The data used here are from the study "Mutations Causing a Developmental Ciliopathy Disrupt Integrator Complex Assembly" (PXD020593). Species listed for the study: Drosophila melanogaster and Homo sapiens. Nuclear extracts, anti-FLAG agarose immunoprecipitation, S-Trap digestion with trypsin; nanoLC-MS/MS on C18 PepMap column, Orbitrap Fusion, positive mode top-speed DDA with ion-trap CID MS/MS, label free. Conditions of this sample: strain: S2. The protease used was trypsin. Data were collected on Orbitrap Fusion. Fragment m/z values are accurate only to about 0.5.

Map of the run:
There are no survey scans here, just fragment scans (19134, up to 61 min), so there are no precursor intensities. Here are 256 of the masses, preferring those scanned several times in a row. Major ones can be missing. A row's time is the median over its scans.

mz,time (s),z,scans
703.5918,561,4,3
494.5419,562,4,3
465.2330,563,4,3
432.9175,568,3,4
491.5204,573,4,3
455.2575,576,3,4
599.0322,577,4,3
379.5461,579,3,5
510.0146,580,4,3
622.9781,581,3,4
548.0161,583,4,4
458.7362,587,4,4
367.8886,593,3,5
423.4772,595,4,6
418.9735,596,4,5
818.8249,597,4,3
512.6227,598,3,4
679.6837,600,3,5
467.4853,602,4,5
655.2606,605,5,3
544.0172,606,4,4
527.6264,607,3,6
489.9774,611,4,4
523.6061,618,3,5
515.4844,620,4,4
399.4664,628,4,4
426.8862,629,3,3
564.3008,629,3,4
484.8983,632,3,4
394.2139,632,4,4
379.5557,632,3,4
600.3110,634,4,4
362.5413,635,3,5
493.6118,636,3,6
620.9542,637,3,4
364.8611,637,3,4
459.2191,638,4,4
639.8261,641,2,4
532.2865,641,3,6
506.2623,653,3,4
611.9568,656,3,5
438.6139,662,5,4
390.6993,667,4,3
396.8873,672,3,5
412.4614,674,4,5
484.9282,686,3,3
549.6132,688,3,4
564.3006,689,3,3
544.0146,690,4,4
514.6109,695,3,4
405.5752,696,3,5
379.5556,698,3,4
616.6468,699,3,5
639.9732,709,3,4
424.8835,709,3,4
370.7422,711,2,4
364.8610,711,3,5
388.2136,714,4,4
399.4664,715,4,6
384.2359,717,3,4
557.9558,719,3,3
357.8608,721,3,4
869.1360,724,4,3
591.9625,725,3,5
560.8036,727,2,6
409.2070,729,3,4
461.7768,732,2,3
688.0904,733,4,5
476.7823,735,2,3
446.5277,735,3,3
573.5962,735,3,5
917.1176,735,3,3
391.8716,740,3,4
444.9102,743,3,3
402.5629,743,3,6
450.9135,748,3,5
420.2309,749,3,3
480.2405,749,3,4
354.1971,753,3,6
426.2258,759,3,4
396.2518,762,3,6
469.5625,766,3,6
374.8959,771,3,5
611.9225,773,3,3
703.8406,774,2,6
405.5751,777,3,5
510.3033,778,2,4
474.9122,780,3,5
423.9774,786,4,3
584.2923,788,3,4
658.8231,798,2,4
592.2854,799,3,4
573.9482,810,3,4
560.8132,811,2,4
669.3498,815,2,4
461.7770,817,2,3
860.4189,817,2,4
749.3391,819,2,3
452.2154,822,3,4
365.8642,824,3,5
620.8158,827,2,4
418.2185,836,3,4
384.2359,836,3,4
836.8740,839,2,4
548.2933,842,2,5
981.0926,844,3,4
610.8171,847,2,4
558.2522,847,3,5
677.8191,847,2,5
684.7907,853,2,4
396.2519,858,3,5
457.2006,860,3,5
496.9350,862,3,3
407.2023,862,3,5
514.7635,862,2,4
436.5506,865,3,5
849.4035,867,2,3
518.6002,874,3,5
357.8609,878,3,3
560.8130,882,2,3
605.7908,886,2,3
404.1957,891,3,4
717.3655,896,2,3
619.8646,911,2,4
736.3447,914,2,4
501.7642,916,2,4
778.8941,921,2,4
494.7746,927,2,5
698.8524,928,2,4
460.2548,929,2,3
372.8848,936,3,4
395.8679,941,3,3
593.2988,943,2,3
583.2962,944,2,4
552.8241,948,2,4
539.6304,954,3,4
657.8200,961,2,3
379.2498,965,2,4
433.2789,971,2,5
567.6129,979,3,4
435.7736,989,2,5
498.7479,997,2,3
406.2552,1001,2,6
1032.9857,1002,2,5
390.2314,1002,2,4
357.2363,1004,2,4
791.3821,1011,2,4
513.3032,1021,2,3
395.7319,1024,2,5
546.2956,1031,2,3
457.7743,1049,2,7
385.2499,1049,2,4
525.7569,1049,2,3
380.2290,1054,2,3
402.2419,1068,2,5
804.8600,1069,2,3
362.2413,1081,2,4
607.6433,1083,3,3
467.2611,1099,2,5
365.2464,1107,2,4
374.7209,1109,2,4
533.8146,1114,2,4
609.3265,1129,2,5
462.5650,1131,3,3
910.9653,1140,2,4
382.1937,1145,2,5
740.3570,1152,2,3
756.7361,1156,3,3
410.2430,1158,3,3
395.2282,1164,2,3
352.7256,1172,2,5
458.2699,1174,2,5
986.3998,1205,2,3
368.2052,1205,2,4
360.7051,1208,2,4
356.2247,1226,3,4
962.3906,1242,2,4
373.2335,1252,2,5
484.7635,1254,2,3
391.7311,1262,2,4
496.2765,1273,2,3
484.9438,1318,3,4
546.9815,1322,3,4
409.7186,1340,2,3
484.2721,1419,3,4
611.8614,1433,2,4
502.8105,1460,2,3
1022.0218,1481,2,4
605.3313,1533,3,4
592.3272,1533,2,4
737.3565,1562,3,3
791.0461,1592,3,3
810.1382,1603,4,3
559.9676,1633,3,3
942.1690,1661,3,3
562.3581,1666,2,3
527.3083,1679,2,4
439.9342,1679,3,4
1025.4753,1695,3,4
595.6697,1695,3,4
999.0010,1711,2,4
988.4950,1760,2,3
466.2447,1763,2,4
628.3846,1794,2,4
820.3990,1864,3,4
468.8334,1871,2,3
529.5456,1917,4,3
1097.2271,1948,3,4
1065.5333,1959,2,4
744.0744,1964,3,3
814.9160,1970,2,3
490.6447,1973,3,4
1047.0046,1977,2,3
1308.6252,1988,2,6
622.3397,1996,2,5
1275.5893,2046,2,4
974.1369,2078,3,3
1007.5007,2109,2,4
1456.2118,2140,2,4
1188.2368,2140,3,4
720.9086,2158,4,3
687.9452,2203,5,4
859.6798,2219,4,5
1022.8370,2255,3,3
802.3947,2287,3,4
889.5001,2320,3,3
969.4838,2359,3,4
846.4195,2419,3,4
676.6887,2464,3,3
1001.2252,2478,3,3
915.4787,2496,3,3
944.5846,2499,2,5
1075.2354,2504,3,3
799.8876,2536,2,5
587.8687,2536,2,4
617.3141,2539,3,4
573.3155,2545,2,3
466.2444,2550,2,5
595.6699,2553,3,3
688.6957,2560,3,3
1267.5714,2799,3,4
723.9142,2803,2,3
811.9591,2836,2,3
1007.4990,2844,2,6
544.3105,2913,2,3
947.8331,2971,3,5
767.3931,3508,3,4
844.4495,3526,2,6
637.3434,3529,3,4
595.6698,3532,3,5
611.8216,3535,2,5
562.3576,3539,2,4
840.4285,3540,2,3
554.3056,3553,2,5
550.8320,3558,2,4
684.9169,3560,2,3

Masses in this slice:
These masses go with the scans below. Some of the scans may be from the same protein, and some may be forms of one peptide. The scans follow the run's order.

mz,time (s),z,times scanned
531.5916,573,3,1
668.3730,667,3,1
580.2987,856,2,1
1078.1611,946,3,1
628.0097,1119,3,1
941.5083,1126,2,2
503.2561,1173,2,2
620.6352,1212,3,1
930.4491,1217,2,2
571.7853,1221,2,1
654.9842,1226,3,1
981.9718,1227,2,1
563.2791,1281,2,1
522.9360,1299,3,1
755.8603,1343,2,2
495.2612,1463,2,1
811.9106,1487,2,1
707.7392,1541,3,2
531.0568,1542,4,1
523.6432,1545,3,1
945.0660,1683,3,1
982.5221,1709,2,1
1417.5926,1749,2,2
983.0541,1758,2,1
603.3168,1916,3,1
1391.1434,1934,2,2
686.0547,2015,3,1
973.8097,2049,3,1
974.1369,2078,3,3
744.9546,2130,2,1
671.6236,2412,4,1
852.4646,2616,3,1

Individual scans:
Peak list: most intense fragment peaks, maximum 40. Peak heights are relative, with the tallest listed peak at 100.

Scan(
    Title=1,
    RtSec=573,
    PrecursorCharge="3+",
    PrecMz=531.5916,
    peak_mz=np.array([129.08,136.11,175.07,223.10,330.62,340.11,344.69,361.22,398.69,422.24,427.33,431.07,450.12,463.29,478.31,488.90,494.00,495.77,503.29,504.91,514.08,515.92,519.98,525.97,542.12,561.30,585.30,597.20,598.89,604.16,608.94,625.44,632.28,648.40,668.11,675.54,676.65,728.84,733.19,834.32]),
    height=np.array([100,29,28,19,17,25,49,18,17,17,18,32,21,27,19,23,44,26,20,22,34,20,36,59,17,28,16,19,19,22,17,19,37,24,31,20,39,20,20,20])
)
Likeliest peptide: HM[+15.9949]HHEATTASLVSR (very high, 99%)
Protein: Integrator complex subunit 7 (defl, Q9VT41)
Ion assignments: y1 at 175.07, y3 at 361.22, y5 at 561.30, y6 at 632.28, y8 at 834.32, y13^2 at 728.84, b5^2 at 344.69, b7^2 at 431.07

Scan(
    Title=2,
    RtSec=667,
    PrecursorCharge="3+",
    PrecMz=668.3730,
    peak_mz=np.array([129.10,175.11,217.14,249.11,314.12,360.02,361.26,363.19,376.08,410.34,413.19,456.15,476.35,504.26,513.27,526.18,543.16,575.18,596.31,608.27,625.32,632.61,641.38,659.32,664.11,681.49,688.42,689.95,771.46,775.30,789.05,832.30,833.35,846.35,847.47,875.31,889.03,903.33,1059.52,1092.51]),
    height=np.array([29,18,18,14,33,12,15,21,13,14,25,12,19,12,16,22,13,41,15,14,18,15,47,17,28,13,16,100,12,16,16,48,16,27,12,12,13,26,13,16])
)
Likeliest peptide: NAQVIVPPPAIAGSLAQNSR (very high, 99%)
Protein: Integrator complex subunit 7 (defl, Q9VT41)
Ion assignments: y1 at 175.11, y3 at 376.08, y4 at 504.26, y5 at 575.18, y6 at 688.42, y7 at 775.30, y8 at 832.30, y9 at 903.33, y13^2 at 641.38, y14^2 at 689.95, b3 at 314.12, b4 at 413.19, b5 at 526.18, b6 at 625.32, b6-NH3 at 608.27, y8 iso1 at 833.35

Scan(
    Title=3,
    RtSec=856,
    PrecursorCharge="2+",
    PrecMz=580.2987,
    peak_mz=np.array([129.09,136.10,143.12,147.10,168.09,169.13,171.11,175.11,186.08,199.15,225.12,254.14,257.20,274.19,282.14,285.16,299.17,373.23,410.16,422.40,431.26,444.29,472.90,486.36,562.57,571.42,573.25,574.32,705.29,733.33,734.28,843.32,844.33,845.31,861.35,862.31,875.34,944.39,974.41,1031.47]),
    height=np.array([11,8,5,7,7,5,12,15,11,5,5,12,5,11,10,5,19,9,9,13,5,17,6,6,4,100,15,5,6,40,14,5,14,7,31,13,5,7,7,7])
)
Likeliest peptide: QGIQC[+57.0215]EAVVR (very high, 99%)
Protein: Integrator complex subunit 7 (defl, Q9VT41)
Ion assignments: y1 at 175.11, y2 at 274.19, y3 at 373.23, y4 at 444.29, y5 at 573.25, y6 at 733.33, y7 at 861.35, y7^2 at 431.26, y8 at 974.41, y9 at 1031.47, b2 at 186.08, b3 at 299.17, y2-NH3 at 257.20, y7-H2O at 843.32, y7-NH3 at 844.33, y7-H2O^2 at 422.40, b2-H2O at 168.09, b3-NH3 at 282.14, b4-NH3 at 410.16, p-H2O^2 at 571.42, y5 iso1 at 574.32, y6 iso1 at 734.28, y7-NH3 iso1 at 845.31, y7 iso1 at 862.31

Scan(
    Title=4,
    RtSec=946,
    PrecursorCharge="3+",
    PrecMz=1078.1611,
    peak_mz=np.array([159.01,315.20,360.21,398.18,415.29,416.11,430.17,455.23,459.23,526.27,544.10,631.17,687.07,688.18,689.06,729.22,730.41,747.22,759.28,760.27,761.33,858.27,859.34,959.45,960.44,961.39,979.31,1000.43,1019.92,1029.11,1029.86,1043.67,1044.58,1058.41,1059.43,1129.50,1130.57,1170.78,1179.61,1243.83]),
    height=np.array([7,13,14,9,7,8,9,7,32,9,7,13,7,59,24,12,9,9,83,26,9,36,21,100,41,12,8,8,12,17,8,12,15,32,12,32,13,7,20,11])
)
Likeliest peptide: SASSTGANAGAGEDGKADAQNGGEAVTVAGGDVGGAR (high, 90%)
Protein: LD30155p (lost, Q9VN21)
Ion assignments: y4 at 360.21, y5 at 459.23, y7 at 631.17, y8 at 688.18, y9 at 759.28, y10 at 858.27, y11 at 959.45, y12 at 1058.41, y13 at 1129.50, y16^2 at 687.07, y22^2 at 1000.43, y23^2 at 1029.11, y28^2 at 1243.83, b2 at 159.01, b9 at 747.22, b5-H2O at 416.11, b7-H2O at 544.10, b9-H2O at 729.22, y8 iso1 at 689.06, y9 iso1 at 760.27, y10 iso1 at 859.34, y11 iso1 at 960.44, y12 iso1 at 1059.43, y13 iso1 at 1130.57

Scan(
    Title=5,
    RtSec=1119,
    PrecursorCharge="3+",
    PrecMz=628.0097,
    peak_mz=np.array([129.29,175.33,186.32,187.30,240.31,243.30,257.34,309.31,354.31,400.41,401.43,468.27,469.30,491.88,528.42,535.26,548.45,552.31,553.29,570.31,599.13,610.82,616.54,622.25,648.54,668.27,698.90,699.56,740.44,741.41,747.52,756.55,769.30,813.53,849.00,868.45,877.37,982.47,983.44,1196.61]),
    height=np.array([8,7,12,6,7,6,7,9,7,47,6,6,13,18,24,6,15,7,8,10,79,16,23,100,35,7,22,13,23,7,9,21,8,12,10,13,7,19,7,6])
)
Likeliest peptide: QGANDTVTLNQIVKPQR (very high, 99%)
Protein: Integrator complex subunit 7 (defl, Q9VT41)
Ion assignments: y1 at 175.33, y3 at 400.41, y4 at 528.42, y6 at 740.44, y7 at 868.45, y8 at 982.47, y8^2 at 491.88, y9^2 at 548.45, y10 at 1196.61, y10^2 at 599.13, y11^2 at 648.54, y12^2 at 698.90, y13^2 at 756.55, y14^2 at 813.53, y15^2 at 849.00, y16^2 at 877.37, b3 at 257.34, b3^2 at 129.29, y13-H2O^2 at 747.52, b3-NH3 at 240.31, b4-NH3 at 354.31, b5-H2O at 468.27, b5-NH3 at 469.30, b6-NH3 at 570.31, b7-H2O at 668.27, b8-H2O at 769.30, b4^2 or b2 at 186.32, p-H2O^3 at 622.25, y3 iso1 at 401.43, y6 iso1 at 741.41, y8 iso1 at 983.44

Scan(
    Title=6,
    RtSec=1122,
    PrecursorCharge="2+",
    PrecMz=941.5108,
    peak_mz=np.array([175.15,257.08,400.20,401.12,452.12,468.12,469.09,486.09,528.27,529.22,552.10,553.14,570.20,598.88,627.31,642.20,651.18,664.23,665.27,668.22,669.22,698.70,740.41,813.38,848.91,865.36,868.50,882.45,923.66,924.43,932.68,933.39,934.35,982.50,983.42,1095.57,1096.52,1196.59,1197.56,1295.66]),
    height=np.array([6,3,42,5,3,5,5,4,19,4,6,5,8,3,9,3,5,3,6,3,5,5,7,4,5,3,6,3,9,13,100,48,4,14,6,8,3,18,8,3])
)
The same neutral mass as scan 5, at another charge and at about the same time. Shared peaks include that scan's y4, y6, y7, y8, y10, y10^2, y14^2 and y15^2.
Likeliest peptide: QGANDTVTLNQIVKPQR (very high, 99%)
Protein: Integrator complex subunit 7 (defl, Q9VT41)
Ion assignments: y1 at 175.15, y3 at 400.20, y4 at 528.27, y5 at 627.31, y6 at 740.41, y7 at 868.50, y8 at 982.50, y9 at 1095.57, y10 at 1196.59, y10^2 at 598.88, y11 at 1295.66, y14^2 at 813.38, y15^2 at 848.91, b3 at 257.08, b5 at 486.09, b5-H2O at 468.12, b5-NH3 at 469.09, b6-NH3 at 570.20, b7-H2O at 668.22, b7-NH3 at 669.22, b9-H2O at 882.45, p-H2O^2 at 932.68, p-NH3^2 at 933.39, y3 iso1 at 401.12, y4 iso1 at 529.22, y8 iso1 at 983.42, y9 iso1 at 1096.52, y10 iso1 at 1197.56

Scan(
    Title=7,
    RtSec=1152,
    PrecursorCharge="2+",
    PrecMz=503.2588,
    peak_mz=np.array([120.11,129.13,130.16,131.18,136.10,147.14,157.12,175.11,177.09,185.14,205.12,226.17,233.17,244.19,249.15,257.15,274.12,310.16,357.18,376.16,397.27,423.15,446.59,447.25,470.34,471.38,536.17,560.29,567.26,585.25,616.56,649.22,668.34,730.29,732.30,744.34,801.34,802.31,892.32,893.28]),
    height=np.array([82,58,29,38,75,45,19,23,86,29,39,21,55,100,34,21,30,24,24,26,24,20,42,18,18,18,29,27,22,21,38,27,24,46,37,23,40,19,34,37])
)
Likeliest peptide: LC[+57.0215]M[+15.9949]DLLPK (very high, 99%)
Protein: Integrator complex subunit 7 (defl, Q9VT41)
Ion assignments: y1 at 147.14, y2 at 244.19, y3 at 357.18, y4 at 470.34, y5 at 585.25, y6 at 732.30, y7 at 892.32, y7^2 at 446.59, b2 at 274.12, b4 at 536.17, b5 at 649.22, y1-H2O at 129.13, y2-H2O at 226.17, y5-H2O at 567.26, b6-H2O at 744.34

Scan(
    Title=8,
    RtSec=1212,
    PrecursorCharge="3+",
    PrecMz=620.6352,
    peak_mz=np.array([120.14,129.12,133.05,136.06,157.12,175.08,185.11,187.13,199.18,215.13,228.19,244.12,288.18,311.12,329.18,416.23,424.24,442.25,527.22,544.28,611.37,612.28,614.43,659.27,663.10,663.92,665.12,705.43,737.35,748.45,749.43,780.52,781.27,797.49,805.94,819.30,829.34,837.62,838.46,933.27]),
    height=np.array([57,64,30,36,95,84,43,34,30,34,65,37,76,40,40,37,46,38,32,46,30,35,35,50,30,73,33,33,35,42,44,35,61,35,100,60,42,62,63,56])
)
Likeliest peptide: LNTIIDQENC[+57.0215]DQQLR (very high, 99%)
Protein: Integrator complex subunit 7 (defl, Q9VT41)
Ion assignments: y1 at 175.08, y2 at 288.18, y3 at 416.23, y4 at 544.28, y5 at 659.27, y6 at 819.30, y7 at 933.27, b2 at 228.19, b3 at 329.18, b4 at 442.25, y1-H2O at 157.12, b3-H2O at 311.12, b4-H2O at 424.24

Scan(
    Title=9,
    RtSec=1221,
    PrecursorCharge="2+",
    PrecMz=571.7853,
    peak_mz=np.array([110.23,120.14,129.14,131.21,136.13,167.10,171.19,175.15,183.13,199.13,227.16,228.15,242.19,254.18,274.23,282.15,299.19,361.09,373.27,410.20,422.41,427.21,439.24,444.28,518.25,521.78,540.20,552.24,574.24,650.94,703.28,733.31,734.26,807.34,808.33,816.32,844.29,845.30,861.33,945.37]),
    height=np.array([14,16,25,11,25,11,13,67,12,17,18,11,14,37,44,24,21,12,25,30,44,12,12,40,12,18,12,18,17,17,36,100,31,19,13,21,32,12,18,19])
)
Relative to scan 3, the neutral mass is about 17.03 Da lighter. Recurring here: scan 3's y1, y2, y3, y4, y6 and y7. Moved by the same mass: scan 3's b3 to 282.15.
Likeliest peptide: [-17.0265]-QGIQC[+57.0215]EAVVR (very high, 99%)
Protein: Integrator complex subunit 7 (defl, Q9VT41)
Ion assignments: y1 at 175.15, y2 at 274.23, y3 at 373.27, y4 at 444.28, y6 at 733.31, y7 at 861.33, b3 at 282.15, b4 at 410.20, y4-NH3 at 427.21, y7-H2O^2 at 422.41, b5-H2O at 552.24, a3 at 254.18, y6 iso1 at 734.26

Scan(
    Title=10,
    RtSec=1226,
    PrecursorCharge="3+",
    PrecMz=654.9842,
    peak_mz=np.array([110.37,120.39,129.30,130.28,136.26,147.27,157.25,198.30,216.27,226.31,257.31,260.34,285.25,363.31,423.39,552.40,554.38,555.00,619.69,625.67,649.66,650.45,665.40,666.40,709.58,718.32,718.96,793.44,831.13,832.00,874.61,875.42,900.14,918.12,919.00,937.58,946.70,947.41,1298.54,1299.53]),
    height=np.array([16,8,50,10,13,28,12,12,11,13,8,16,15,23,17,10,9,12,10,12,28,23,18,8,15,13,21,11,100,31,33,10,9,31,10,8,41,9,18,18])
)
Likeliest peptide: AGSSPQHPC[+57.0215]TFQLEYLK (very high, 99%)
Protein: Integrator complex subunit 7 (defl, Q9VT41)
Ion assignments: y1 at 147.27, y2 at 260.34, y3 at 423.39, y4 at 552.40, y6 at 793.44, y11^2 at 718.32, y13^2 at 831.13, y13^3 at 554.38, y14^2 at 874.61, y15^2 at 918.12, y16^2 at 946.70, b3 at 216.27, y11-H2O^2 at 709.58, y16-H2O^2 at 937.58, b3-H2O at 198.30, b4-H2O at 285.25, b16-H2O^2 at 900.14, b2 or y1-H2O at 129.30, y5 or b7 at 665.40, b12 or y10 at 1298.54, Imm-H at 110.37, Imm-F at 120.39, Imm-Y at 136.26

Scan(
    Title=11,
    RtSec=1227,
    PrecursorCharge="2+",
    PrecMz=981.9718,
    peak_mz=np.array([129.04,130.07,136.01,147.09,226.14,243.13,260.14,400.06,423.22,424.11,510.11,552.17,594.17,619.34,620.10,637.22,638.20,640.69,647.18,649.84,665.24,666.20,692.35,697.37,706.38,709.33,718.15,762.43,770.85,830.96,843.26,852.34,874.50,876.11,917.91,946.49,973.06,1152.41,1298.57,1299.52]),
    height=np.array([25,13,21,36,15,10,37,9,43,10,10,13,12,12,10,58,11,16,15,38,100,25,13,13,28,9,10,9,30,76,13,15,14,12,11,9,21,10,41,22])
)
The same neutral mass as scan 10, in a different charge state and at about the same time. Shared peaks include scan 10's y1, y2, y3, y4, y13^2, y14^2, y15^2 and y16^2.
Likeliest peptide: AGSSPQHPC[+57.0215]TFQLEYLK (very high, 99%)
Protein: Integrator complex subunit 7 (defl, Q9VT41)
Ion assignments: y1 at 147.09, y2 at 260.14, y3 at 423.22, y4 at 552.17, y10 at 1298.57, y13^2 at 830.96, y14^2 at 874.50, y15^2 at 917.91, y16^2 at 946.49, b2 at 129.04, b5 at 400.06, b7 at 665.24, b13^2 at 706.38, b14^2 at 770.85, b15^2 at 852.34, y2-NH3 at 243.13, y11-H2O^2 at 709.33, b6-H2O at 510.11, b7-H2O at 647.18, b11-H2O at 1152.41, a7 at 637.22, y10^2 or b12^2 at 649.84, p-H2O^2 at 973.06, Imm-Y at 136.01, y3 iso1 at 424.11, b7 iso1 at 666.20, y10 iso1 at 1299.52

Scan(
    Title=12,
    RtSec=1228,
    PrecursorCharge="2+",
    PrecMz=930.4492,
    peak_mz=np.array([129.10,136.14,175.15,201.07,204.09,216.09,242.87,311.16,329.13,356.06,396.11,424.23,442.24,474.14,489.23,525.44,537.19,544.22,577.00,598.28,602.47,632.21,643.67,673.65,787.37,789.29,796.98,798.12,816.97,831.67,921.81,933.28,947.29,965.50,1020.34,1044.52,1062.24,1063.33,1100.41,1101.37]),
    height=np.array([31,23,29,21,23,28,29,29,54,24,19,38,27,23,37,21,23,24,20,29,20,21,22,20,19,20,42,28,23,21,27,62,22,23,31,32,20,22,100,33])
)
Same neutral mass as scan 8, in a different charge state and at about the same time. Shared peaks include scan 8's b3, b4, y1, y4 and y7.
Likeliest peptide: LNTIIDQENC[+57.0215]DQQLR (very high, 99%)
Protein: Integrator complex subunit 7 (defl, Q9VT41)
Ion assignments: y1 at 175.15, y4 at 544.22, y7 at 933.28, y8 at 1062.24, y13^2 at 816.97, b3 at 329.13, b4 at 442.24, b3-H2O at 311.16, b4-H2O at 424.23, b5-H2O at 537.19

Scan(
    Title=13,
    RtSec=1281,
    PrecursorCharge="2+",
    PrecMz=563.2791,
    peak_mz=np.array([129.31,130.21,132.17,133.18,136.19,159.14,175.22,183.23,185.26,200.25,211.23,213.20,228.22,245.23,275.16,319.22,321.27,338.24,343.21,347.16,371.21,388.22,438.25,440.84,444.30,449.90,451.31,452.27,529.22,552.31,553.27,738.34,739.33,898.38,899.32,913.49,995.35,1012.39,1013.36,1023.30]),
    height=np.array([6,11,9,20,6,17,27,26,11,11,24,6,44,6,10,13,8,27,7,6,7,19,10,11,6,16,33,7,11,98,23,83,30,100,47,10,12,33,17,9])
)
Likeliest peptide: LNC[+57.0215]WTLYR (very high, 99%)
Protein: Integrator complex subunit 7 (defl, Q9VT41)
Ion assignments: y1 at 175.22, y2 at 338.24, y3 at 451.31, y4 at 552.31, y5 at 738.34, y6 at 898.38, y6^2 at 449.90, y7 at 1012.39, b2 at 228.22, b3 at 388.22, y2-NH3 at 321.27, y6-H2O^2 at 440.84, b2-NH3 at 211.23, b3-NH3 at 371.21, a2 at 200.25, Imm-Y at 136.19, Imm-W at 159.14, y3 iso1 at 452.27, y4 iso1 at 553.27, y5 iso1 at 739.33, y6 iso1 at 899.32, y7 iso1 at 1013.36

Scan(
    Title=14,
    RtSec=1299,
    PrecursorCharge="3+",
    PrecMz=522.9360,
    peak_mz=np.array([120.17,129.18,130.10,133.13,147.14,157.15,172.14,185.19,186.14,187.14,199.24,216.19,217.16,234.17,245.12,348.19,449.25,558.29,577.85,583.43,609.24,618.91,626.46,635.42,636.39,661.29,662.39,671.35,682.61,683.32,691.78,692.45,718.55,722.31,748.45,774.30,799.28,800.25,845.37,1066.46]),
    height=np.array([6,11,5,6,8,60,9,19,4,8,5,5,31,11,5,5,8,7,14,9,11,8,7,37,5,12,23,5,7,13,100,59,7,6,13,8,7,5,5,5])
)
Likeliest peptide: ALIDRFELC[+57.0215]TNSK (very high, 99%)
Protein: Integrator complex subunit 7 (defl, Q9VT41)
Ion assignments: y1 at 147.14, y2 at 234.17, y3 at 348.19, y4 at 449.25, y5 at 609.24, y6 at 722.31, y9^2 at 577.85, y10^2 at 635.42, y11^2 at 691.78, y12^2 at 748.45, b2 at 185.19, b7 at 845.37, y1-H2O at 129.18, y2-H2O at 216.19, y2-NH3 at 217.16, y10-H2O^2 at 626.46, a2 at 157.15, y11-NH3^2 or y11-H2O^2 at 683.32, Imm-F at 120.17

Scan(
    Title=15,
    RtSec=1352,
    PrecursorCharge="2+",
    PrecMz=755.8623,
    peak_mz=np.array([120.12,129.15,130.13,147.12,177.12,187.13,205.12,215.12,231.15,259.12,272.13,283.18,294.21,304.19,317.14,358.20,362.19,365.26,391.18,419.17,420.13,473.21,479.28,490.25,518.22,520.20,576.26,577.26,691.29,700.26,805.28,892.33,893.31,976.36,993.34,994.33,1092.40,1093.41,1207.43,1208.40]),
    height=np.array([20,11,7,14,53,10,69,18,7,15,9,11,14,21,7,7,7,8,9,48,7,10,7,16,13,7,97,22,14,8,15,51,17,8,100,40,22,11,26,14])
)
Likeliest peptide: GFVN[+0.9840]VTSNDPNAFK (very high, 99%)
Protein: 26-29kD-proteinase (CtsK1, Q9V3U6)
Ion assignments: y1 at 147.12, y2 at 294.21, y3 at 365.26, y4 at 479.28, y5 at 576.26, y6 at 691.29, y7 at 805.28, y8 at 892.33, y9 at 993.34, y10 at 1092.40, y11 at 1207.43, b2 at 205.12, b3 at 304.19, b4 at 419.17, b5 at 518.22, y1-H2O at 129.15, y9-NH3 at 976.36, b2-H2O at 187.13, a2 at 177.12, a4 at 391.18, a5 at 490.25, Imm-F at 120.12, b4 iso1 at 420.13, y5 iso1 at 577.26, y8 iso1 at 893.31, y9 iso1 at 994.33, y10 iso1 at 1093.41, y11 iso1 at 1208.40

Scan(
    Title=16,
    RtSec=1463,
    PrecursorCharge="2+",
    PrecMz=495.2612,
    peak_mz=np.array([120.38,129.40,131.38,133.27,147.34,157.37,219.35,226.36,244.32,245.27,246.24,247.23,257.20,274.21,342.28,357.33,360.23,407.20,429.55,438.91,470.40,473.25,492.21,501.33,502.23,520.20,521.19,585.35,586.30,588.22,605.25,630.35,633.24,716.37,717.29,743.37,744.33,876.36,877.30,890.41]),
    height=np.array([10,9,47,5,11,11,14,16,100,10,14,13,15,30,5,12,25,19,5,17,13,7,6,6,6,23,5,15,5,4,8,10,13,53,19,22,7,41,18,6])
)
Against scan 7, this peptide measures about 16.00 Da lighter. The peaks in common include that scan's b2, y1, y2, y3, y4 and y5. Shifted by that mass, divided by the ion's charge: scan 7's b4 to 520.20, b5 to 633.24, y6 to 716.37, y7 to 876.36, y7^2 to 438.91.
Likeliest peptide: LC[+57.0215]MDLLPK (very high, 99%)
Protein: Integrator complex subunit 7 (defl, Q9VT41)
Ion assignments: y1 at 147.34, y2 at 244.32, y3 at 357.33, y4 at 470.40, y5 at 585.35, y6 at 716.37, y7 at 876.36, y7^2 at 438.91, b2 at 274.21, b4 at 520.20, b5 at 633.24, b4-H2O at 502.23, a2 at 246.24, a4 at 492.21, b4 iso1 at 521.19, y5 iso1 at 586.30, y6 iso1 at 717.29, y7 iso1 at 877.30

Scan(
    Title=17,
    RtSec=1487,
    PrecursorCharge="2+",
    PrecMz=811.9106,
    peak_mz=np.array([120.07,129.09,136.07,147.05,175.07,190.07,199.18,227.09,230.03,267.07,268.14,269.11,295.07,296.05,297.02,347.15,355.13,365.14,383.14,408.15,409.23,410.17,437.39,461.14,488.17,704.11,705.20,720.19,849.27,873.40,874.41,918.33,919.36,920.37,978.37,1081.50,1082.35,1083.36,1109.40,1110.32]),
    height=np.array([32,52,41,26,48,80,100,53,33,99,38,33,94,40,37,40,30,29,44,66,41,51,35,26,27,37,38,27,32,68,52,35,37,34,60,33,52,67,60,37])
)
Likeliest peptide: LISSIMEEC[+57.0215]GGVSIK (very high, 99%)
Protein: Drosophila dodeca-satellite protein 1 (Dp1, Q9U982)
Ion assignments: y1 at 147.05, y3 at 347.15, y7 at 720.19, y8 at 849.27, y9 at 978.37, y10 at 1109.40, b2 at 227.09, y1-H2O at 129.09, b4-H2O at 383.14, a2 at 199.18, y10 iso1 at 1110.32

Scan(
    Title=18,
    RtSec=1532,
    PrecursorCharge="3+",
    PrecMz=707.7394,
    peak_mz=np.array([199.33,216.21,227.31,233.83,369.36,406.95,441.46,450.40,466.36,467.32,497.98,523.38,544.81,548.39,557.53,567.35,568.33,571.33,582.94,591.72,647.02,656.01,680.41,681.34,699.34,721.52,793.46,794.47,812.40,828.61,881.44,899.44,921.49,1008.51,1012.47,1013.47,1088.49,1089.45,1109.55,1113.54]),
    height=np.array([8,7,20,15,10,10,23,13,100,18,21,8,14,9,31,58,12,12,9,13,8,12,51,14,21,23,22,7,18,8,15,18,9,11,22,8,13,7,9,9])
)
Likeliest peptide: RVESVQLSLTSQLITPPPR (very high, 99%)
Protein: Integrator complex subunit 7 (defl, Q9VT41)
Ion assignments: y4 at 466.36, y4^2 at 233.83, y5 at 567.35, y6 at 680.41, y7 at 793.46, y8 at 921.49, y9 at 1008.51, y10 at 1109.55, b5 at 571.33, b6 at 699.34, b7 at 812.40, b7^2 at 406.95, b8 at 899.44, b8^2 at 450.40, b9 at 1012.47, b10 at 1113.54, b10^2 at 557.53, b13^2 at 721.52, b15^2 at 828.61, b8-H2O at 881.44, b9-H2O^2 at 497.98, b10-H2O^2 at 548.39, y4 iso1 at 467.32, y5 iso1 at 568.33, b9 iso1 at 1013.47

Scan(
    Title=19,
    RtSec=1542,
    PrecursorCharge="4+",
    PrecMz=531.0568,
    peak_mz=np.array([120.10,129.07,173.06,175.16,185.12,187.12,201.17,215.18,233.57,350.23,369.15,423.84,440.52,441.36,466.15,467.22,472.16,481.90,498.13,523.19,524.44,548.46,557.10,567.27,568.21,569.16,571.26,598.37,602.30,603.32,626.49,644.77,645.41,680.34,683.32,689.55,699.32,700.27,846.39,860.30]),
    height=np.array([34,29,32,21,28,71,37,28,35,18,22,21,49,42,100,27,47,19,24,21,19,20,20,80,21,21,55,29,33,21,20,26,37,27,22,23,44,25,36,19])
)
The same neutral mass as scan 18, at another charge and at about the same time. Shared peaks include scan 18's b5, b6, b10^2, y4, y4^2, y5 and y6.
Likeliest peptide: RVESVQLSLTSQLITPPPR (very high, 99%)
Protein: Integrator complex subunit 7 (defl, Q9VT41)
Ion assignments: y1 at 175.16, y3 at 369.15, y3^2 at 185.12, y4 at 466.15, y4^2 at 233.57, y5 at 567.27, y6 at 680.34, b4 at 472.16, b5 at 571.26, b6 at 699.32, b6^2 at 350.23, b10^2 at 557.10, b10-H2O^2 at 548.46, a1 at 129.07, y4 iso1 at 467.22, y5 iso1 at 568.21, b6 iso1 at 700.27

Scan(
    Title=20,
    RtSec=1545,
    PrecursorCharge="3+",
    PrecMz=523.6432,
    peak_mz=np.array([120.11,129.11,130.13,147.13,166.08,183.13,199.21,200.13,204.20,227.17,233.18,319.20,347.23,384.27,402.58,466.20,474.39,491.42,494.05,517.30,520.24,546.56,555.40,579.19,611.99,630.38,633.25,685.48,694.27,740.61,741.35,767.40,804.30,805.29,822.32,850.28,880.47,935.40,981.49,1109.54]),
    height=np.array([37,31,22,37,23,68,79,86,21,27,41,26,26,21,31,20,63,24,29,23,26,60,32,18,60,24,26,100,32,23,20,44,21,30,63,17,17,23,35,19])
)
Likeliest peptide: AQFLQTLHLAVTVK (very high, 99%)
Protein: Integrator complex subunit 7 (defl, Q9VT41)
Ion assignments: y1 at 147.13, y3 at 347.23, y5 at 517.30, y6 at 630.38, y7 at 767.40, y7^2 at 384.27, y8 at 880.47, y9 at 981.49, y9^2 at 491.42, y10 at 1109.54, y10^2 at 555.40, y12^2 at 685.48, b2 at 200.13, y1-H2O at 129.11, y13-H2O^2 at 740.61, a3 at 319.20, y11^2 or b11^2 at 611.99, Imm-F at 120.11

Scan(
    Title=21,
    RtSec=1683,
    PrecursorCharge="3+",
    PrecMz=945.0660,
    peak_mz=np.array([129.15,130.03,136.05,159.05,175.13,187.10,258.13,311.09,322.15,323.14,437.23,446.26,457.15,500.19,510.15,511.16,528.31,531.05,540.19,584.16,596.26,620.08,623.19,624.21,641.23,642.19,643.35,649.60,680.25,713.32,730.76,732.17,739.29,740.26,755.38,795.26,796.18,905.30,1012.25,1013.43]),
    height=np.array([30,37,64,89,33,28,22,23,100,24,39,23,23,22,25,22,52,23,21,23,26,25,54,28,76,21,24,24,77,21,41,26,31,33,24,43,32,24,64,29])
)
Likeliest peptide: LSQQALIDC[+57.0215]SWAYGNNGC[+57.0215]DGGEDFR (very high, 99%)
Protein: 26-29kD-proteinase (CtsK1, Q9V3U6)
Ion assignments: y1 at 175.13, y2 at 322.15, y3 at 437.23, y5 at 623.19, y6 at 680.25, y7 at 795.26, y9 at 1012.25, y12^2 at 649.60, y13^2 at 730.76, b4 at 457.15, b5 at 528.31, b6 at 641.23, b3-H2O at 311.09, b5-H2O at 510.15, a5 at 500.19, Imm-Y at 136.05, Imm-W at 159.05, y5 iso1 at 624.21, b6 iso1 at 642.19, y9 iso1 at 1013.43

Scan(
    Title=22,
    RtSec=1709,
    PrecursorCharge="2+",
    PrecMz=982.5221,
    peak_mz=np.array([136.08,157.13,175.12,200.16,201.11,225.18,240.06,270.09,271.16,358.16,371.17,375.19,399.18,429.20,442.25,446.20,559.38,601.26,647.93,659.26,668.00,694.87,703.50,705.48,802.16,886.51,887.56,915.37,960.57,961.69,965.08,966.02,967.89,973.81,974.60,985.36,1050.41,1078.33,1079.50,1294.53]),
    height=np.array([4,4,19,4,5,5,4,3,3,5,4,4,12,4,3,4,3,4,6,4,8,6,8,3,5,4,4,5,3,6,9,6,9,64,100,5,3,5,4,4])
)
Likeliest peptide: RLEMASNLYQQALASLR (very high, 99%)
Protein: Integrator complex subunit 7 (defl, Q9VT41)
Ion assignments: y1 at 175.12, y3 at 375.19, y4 at 446.20, y5 at 559.38, y8 at 886.51, b3 at 399.18, b5 at 601.26, b7 at 802.16, b8 at 915.37, b9 at 1078.33, b11^2 at 668.00, b12^2 at 703.50, y1-H2O at 157.13, y2-NH3 at 271.16, y3-NH3 at 358.16, y4-NH3 at 429.20, a3 at 371.17, a9 at 1050.41, p-H2O^2 at 973.81, Imm-Y at 136.08, b9 iso1 at 1079.50

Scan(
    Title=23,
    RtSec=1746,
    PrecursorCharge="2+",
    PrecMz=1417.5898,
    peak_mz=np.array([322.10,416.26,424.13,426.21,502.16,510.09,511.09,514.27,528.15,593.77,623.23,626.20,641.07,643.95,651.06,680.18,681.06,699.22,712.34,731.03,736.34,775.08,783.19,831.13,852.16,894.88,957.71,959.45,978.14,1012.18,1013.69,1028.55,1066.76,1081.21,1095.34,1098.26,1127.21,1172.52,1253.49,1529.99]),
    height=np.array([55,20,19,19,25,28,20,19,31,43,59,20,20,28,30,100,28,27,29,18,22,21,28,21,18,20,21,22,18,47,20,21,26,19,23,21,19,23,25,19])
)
Compared with scan 21, the neutral mass is about 0.99 Da heavier. Recurring here: that scan's b5, y2, y6 and y9.
Likeliest peptide: LSQQALIDC[+57.0215]SWAYGNN[+0.9840]GC[+57.0215]DGGEDFR (high, 85%)
Protein: 26-29kD-proteinase (CtsK1, Q9V3U6)
Ion assignments: y2 at 322.10, y6 at 680.18, y9 at 1012.18, y10 at 1127.21, y22^2 at 1253.49, b5 at 528.15, b5-H2O at 510.09, b7-H2O at 736.34, y5 or b6-H2O at 623.23, y6 iso1 at 681.06

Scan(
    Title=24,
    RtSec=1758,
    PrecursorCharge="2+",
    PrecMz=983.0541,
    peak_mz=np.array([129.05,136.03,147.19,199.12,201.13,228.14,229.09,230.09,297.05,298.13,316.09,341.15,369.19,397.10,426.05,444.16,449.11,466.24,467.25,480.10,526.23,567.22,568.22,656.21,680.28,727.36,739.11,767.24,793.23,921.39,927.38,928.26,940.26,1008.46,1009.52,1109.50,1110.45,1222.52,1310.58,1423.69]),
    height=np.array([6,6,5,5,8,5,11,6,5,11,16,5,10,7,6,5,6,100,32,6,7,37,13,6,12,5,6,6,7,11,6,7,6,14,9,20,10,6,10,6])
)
Compared with scan 18, this peptide measures about 156.10 Da lighter. Shared peaks include scan 18's y4, y5, y6, y7, y8, y9 and y10. Moved by the same mass: that scan's b7 to 656.21 (b6 here).
Likeliest peptide: VESVQLSLTSQLITPPPR (very high, 99%)
Protein: Integrator complex subunit 7 (defl, Q9VT41)
Ion assignments: y3 at 369.19, y4 at 466.24, y5 at 567.22, y6 at 680.28, y7 at 793.23, y8 at 921.39, y9 at 1008.46, y10 at 1109.50, y11 at 1222.52, b2 at 229.09, b3 at 316.09, b6 at 656.21, y4-NH3 at 449.11, b3-H2O at 298.13, b4-H2O at 397.10, b5-NH3 at 526.23, b9-NH3 at 940.26, a2 at 201.13, y4 iso1 at 467.25, y5 iso1 at 568.22, y9 iso1 at 1009.52, y10 iso1 at 1110.45

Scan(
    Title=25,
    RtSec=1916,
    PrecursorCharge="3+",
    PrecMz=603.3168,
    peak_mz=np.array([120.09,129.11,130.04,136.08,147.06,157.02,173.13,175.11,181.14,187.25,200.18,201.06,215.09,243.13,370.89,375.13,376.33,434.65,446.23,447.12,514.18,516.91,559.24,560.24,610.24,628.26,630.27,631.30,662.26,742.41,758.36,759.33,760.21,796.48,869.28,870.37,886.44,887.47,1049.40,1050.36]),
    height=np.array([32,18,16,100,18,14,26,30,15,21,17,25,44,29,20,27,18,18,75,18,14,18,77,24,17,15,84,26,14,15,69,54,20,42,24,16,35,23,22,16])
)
Relative to scan 22, this peptide measures about 156.10 Da lighter. Recurring here: scan 22's y1, y3, y4, y5 and y8. Moved by the same mass: scan 22's b3 to 243.13 (b2 here).
Likeliest peptide: LEMASNLYQQALASLR (very high, 99%)
Protein: Integrator complex subunit 7 (defl, Q9VT41)
Ion assignments: y1 at 175.11, y3 at 375.13, y4 at 446.23, y5 at 559.24, y6 at 630.27, y7 at 758.36, y8 at 886.44, y9 at 1049.40, b2 at 243.13, y1-H2O at 157.02, y8-H2O^2 at 434.65, b5-H2O at 514.18, b6-H2O at 628.26, a2 at 215.09, Imm-Y at 136.08, y4 iso1 at 447.12, y5 iso1 at 560.24, y6 iso1 at 631.30, y8 iso1 at 887.47

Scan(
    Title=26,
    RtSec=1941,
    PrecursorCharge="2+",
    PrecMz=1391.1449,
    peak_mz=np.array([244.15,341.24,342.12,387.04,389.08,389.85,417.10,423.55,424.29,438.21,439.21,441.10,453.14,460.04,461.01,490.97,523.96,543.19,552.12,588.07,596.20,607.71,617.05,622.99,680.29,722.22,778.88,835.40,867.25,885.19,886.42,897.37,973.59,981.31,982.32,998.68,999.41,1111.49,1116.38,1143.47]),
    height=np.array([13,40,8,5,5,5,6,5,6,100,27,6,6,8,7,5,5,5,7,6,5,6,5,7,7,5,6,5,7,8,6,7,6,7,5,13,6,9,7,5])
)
Likeliest peptide: YAFSTAEDLIVDENAMDTDELPPPK (high, 90%)
Protein: Integrator complex subunit 7 (defl, Q9VT41)
Ion assignments: y2 at 244.15, y3 at 341.24, y4 at 438.21, y6 at 680.29, b8 at 885.19, b9 at 998.68, b10 at 1111.49, b5-H2O at 552.12, b8-H2O at 867.25, a4 at 441.10, y4 iso1 at 439.21

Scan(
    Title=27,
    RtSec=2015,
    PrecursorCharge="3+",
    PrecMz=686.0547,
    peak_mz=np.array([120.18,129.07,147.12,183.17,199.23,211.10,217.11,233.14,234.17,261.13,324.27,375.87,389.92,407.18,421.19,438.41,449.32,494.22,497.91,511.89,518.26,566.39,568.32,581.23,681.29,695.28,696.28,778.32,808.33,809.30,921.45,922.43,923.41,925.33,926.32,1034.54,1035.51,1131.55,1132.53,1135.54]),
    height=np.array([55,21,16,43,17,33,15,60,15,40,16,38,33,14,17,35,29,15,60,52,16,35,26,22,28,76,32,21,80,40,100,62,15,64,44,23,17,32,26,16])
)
Likeliest peptide: LFEKYPFPILINSSFIK (very high, 99%)
Protein: Integrator complex subunit 7 (defl, Q9VT41)
Ion assignments: y1 at 147.12, y3 at 407.18, y4 at 494.22, y5 at 581.23, y6 at 695.28, y7 at 808.33, y8 at 921.45, y9 at 1034.54, y10 at 1131.55, y10^2 at 566.39, b2 at 261.13, b4 at 518.26, b5 at 681.29, b6 at 778.32, b6^2 at 389.92, b7 at 925.33, b8^2 at 511.89, b9 at 1135.54, b9^2 at 568.32, y1-H2O at 129.07, a2 at 233.14, Imm-F at 120.18, y6 iso1 at 696.28, y7 iso1 at 809.30, y8 iso1 at 922.43, b7 iso1 at 926.32, y9 iso1 at 1035.51, y10 iso1 at 1132.53

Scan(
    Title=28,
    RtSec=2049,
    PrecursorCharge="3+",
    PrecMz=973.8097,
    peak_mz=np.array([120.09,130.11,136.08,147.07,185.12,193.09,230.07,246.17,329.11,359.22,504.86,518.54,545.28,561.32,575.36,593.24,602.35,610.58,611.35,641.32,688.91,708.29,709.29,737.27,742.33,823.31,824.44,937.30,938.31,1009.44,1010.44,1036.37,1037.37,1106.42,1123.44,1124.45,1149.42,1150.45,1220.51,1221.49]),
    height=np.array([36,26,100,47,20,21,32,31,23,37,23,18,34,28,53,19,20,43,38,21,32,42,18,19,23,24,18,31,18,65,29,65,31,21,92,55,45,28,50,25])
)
Likeliest peptide: NDVDGLDHAVLAVGYGSINGEDYWLVK (very high, 99%)
Protein: 26-29kD-proteinase (CtsK1, Q9V3U6)
Ion assignments: y1 at 147.07, y2 at 246.17, y3 at 359.22, y4 at 545.28, y5 at 708.29, y6 at 823.31, y8 at 1009.44, y9 at 1123.44, b2 at 230.07, b3 at 329.11, b9 at 937.30, b10 at 1036.37, b10^2 at 518.54, b11 at 1149.42, b11^2 at 575.36, b12 at 1220.51, b14^2 at 688.91, y1-NH3 at 130.11, b22^2 or y9-NH3 at 1106.42, Imm-Y at 136.08, y5 iso1 at 709.29, b9 iso1 at 938.31, y8 iso1 at 1010.44, b10 iso1 at 1037.37, y9 iso1 at 1124.45, b11 iso1 at 1150.45, b12 iso1 at 1221.49

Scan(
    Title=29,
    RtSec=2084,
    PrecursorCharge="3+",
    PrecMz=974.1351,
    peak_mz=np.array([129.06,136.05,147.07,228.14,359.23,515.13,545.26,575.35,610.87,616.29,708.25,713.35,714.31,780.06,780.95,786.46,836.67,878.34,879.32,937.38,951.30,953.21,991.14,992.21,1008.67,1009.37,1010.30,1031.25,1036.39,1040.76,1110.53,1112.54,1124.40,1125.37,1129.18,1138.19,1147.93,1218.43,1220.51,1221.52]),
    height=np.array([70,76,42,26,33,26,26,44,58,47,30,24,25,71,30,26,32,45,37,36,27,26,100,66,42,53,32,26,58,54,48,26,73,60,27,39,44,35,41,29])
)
Against scan 28, the neutral mass is about 0.98 Da heavier. Recurring here: that scan's b10, b11^2, b12, y1, y3, y4, y5 and y8.
Likeliest peptide: NDVDGLDHAVLAVGYGSIN[+0.9840]GEDYWLVK (high, 85%)
Protein: 26-29kD-proteinase (CtsK1, Q9V3U6)
Ion assignments: y1 at 147.07, y3 at 359.23, y4 at 545.26, y5 at 708.25, y8 at 1009.37, y9 at 1124.40, b9 at 937.38, b10 at 1036.39, b11^2 at 575.35, b12 at 1220.51, b12^2 at 610.87, y1-H2O at 129.06, y2-H2O at 228.14, Imm-Y at 136.05, y8 iso1 at 1010.30, y9 iso1 at 1125.37, b12 iso1 at 1221.52

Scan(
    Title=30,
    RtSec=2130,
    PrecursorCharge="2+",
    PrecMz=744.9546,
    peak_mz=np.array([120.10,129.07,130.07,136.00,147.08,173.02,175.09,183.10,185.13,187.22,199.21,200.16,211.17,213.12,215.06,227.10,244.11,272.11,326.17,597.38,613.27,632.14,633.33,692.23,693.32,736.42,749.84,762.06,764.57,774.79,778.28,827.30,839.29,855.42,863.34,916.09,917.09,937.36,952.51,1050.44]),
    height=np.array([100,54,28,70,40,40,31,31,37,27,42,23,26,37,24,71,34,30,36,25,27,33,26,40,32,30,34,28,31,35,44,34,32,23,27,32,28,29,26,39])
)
Likeliest peptide: LLVLLQDLTYGIK (high, 90%)
Protein: RE07060p (Q4QQC1)
Ion assignments: y1 at 147.08, y8 at 937.36, y9 at 1050.44, y11^2 at 632.14, b2 at 227.10, b3 at 326.17, y1-H2O at 129.07, a2 at 199.21, Imm-Y at 136.00

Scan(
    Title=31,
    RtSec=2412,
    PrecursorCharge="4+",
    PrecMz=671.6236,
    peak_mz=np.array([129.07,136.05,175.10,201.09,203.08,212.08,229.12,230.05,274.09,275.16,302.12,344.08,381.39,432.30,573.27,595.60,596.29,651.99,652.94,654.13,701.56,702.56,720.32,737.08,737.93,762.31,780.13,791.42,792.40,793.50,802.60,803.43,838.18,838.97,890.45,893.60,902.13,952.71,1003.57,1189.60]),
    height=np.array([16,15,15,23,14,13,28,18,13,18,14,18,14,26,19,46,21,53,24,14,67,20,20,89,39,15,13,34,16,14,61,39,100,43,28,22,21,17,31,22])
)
Likeliest peptide: LDDYTTATQAMAVLSVLVAFGLKKK (very high, 99%)
Protein: Integrator complex subunit 7 (defl, Q9VT41)
Ion assignments: y2 at 275.16, y5 at 573.27, y6 at 720.32, y7 at 791.42, y8 at 890.45, y9 at 1003.57, y11 at 1189.60, y12^2 at 651.99, y13^2 at 701.56, y14^2 at 737.08, y15^2 at 802.60, y16^2 at 838.18, y17^2 at 902.13, y18^2 at 952.71, b2 at 229.12, b3 at 344.08, b7 at 780.13, b7-H2O at 762.31, a2 at 201.09, Imm-Y at 136.05, y7 iso1 at 792.40

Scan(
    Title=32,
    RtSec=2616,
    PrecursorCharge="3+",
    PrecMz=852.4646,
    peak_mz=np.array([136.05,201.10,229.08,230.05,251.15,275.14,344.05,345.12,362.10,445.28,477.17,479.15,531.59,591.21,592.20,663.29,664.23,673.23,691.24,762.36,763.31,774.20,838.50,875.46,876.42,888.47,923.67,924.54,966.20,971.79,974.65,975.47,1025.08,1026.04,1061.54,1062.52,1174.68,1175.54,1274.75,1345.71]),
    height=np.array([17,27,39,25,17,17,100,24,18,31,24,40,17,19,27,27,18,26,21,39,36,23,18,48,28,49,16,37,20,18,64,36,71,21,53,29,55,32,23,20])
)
Relative to scan 31, the neutral mass is about 128.09 Da lighter. The peaks in common include that scan's b2, b3 and y2. Shifted by that mass: scan 31's y5 to 445.28 (y4 here), y6 to 592.20 (y5 here), y7 to 663.29 (y6 here), y8 to 762.36 (y7 here), y9 to 875.46 (y8 here).
Likeliest peptide: LDDYTTATQAMAVLSVLVAFGLKK (very high, 99%)
Protein: Integrator complex subunit 7 (defl, Q9VT41)
Ion assignments: y2 at 275.14, y4 at 445.28, y5 at 592.20, y6 at 663.29, y7 at 762.36, y8 at 875.46, y10 at 1061.54, y11 at 1174.68, y13^2 at 673.23, y15^2 at 774.20, y16^2 at 838.50, y17^2 at 888.47, y18^2 at 924.54, y20^2 at 1025.08, b2 at 229.08, b3 at 344.05, a2 at 201.10, a4 at 479.15, b6-H2O or b13^2 at 691.24, y19^2 or y9 at 974.65, Imm-Y at 136.05, y8 iso1 at 876.42, y10 iso1 at 1062.52, y11 iso1 at 1175.54

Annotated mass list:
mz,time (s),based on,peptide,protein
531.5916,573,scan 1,HM[+15.9949]HHEATTASLVSR,defl
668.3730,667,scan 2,NAQVIVPPPAIAGSLAQNSR,defl
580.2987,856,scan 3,QGIQC[+57.0215]EAVVR,defl
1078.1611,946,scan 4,SASSTGANAGAGEDGKADAQNGGEAVTVAGGDVGGAR,lost
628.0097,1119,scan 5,QGANDTVTLNQIVKPQR,defl
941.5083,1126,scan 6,QGANDTVTLNQIVKPQR,defl
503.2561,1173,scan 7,LC[+57.0215]M[+15.9949]DLLPK,defl
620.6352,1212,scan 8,LNTIIDQENC[+57.0215]DQQLR,defl
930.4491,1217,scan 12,LNTIIDQENC[+57.0215]DQQLR,defl
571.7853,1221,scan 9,[-17.0265]-QGIQC[+57.0215]EAVVR,defl
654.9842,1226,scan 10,AGSSPQHPC[+57.0215]TFQLEYLK,defl
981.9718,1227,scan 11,AGSSPQHPC[+57.0215]TFQLEYLK,defl
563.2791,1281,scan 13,LNC[+57.0215]WTLYR,defl
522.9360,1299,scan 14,ALIDRFELC[+57.0215]TNSK,defl
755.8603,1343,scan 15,GFVN[+0.9840]VTSNDPNAFK,CtsK1
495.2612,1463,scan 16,LC[+57.0215]MDLLPK,defl
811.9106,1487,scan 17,LISSIMEEC[+57.0215]GGVSIK,Dp1
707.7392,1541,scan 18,RVESVQLSLTSQLITPPPR,defl
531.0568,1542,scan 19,RVESVQLSLTSQLITPPPR,defl
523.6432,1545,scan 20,AQFLQTLHLAVTVK,defl
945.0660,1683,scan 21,LSQQALIDC[+57.0215]SWAYGNNGC[+57.0215]DGGEDFR,CtsK1
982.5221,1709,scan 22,RLEMASNLYQQALASLR,defl
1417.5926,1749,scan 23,LSQQALIDC[+57.0215]SWAYGNN[+0.9840]GC[+57.0215]DGGEDFR,CtsK1
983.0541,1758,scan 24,VESVQLSLTSQLITPPPR,defl
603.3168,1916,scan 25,LEMASNLYQQALASLR,defl
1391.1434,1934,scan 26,YAFSTAEDLIVDENAMDTDELPPPK,defl
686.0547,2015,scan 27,LFEKYPFPILINSSFIK,defl
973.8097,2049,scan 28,NDVDGLDHAVLAVGYGSINGEDYWLVK,CtsK1
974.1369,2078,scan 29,NDVDGLDHAVLAVGYGSIN[+0.9840]GEDYWLVK,CtsK1
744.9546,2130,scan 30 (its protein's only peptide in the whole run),LLVLLQDLTYGIK,RE07060p (Q4QQC1) (rests on one peptide)
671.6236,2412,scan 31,LDDYTTATQAMAVLSVLVAFGLKKK,defl
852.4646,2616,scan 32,LDDYTTATQAMAVLSVLVAFGLKK,defl

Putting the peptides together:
- Scans 1, 2, 3, 5, 6, 7, 8, 9, 10, 11, 12, 13, 14, 16, 18, 19, 20, 22, 24, 25, 26, 27, 31 and 32: 18 peptides of Integrator complex subunit 7 (defl, Q9VT41). These scans cover residues 40-49, 53-69, 205-226, 296-308, 349-373, 466-490, 505-519, 552-559, 634-667, 670-703, 890-908 and 916-932 of its 1001 residues.
- Scans 15, 21, 23, 28 and 29: 3 peptides of 26-29kD-proteinase (CtsK1, Q9V3U6). These scans cover residues 378-402, 442-455 and 490-516 of its 549 residues.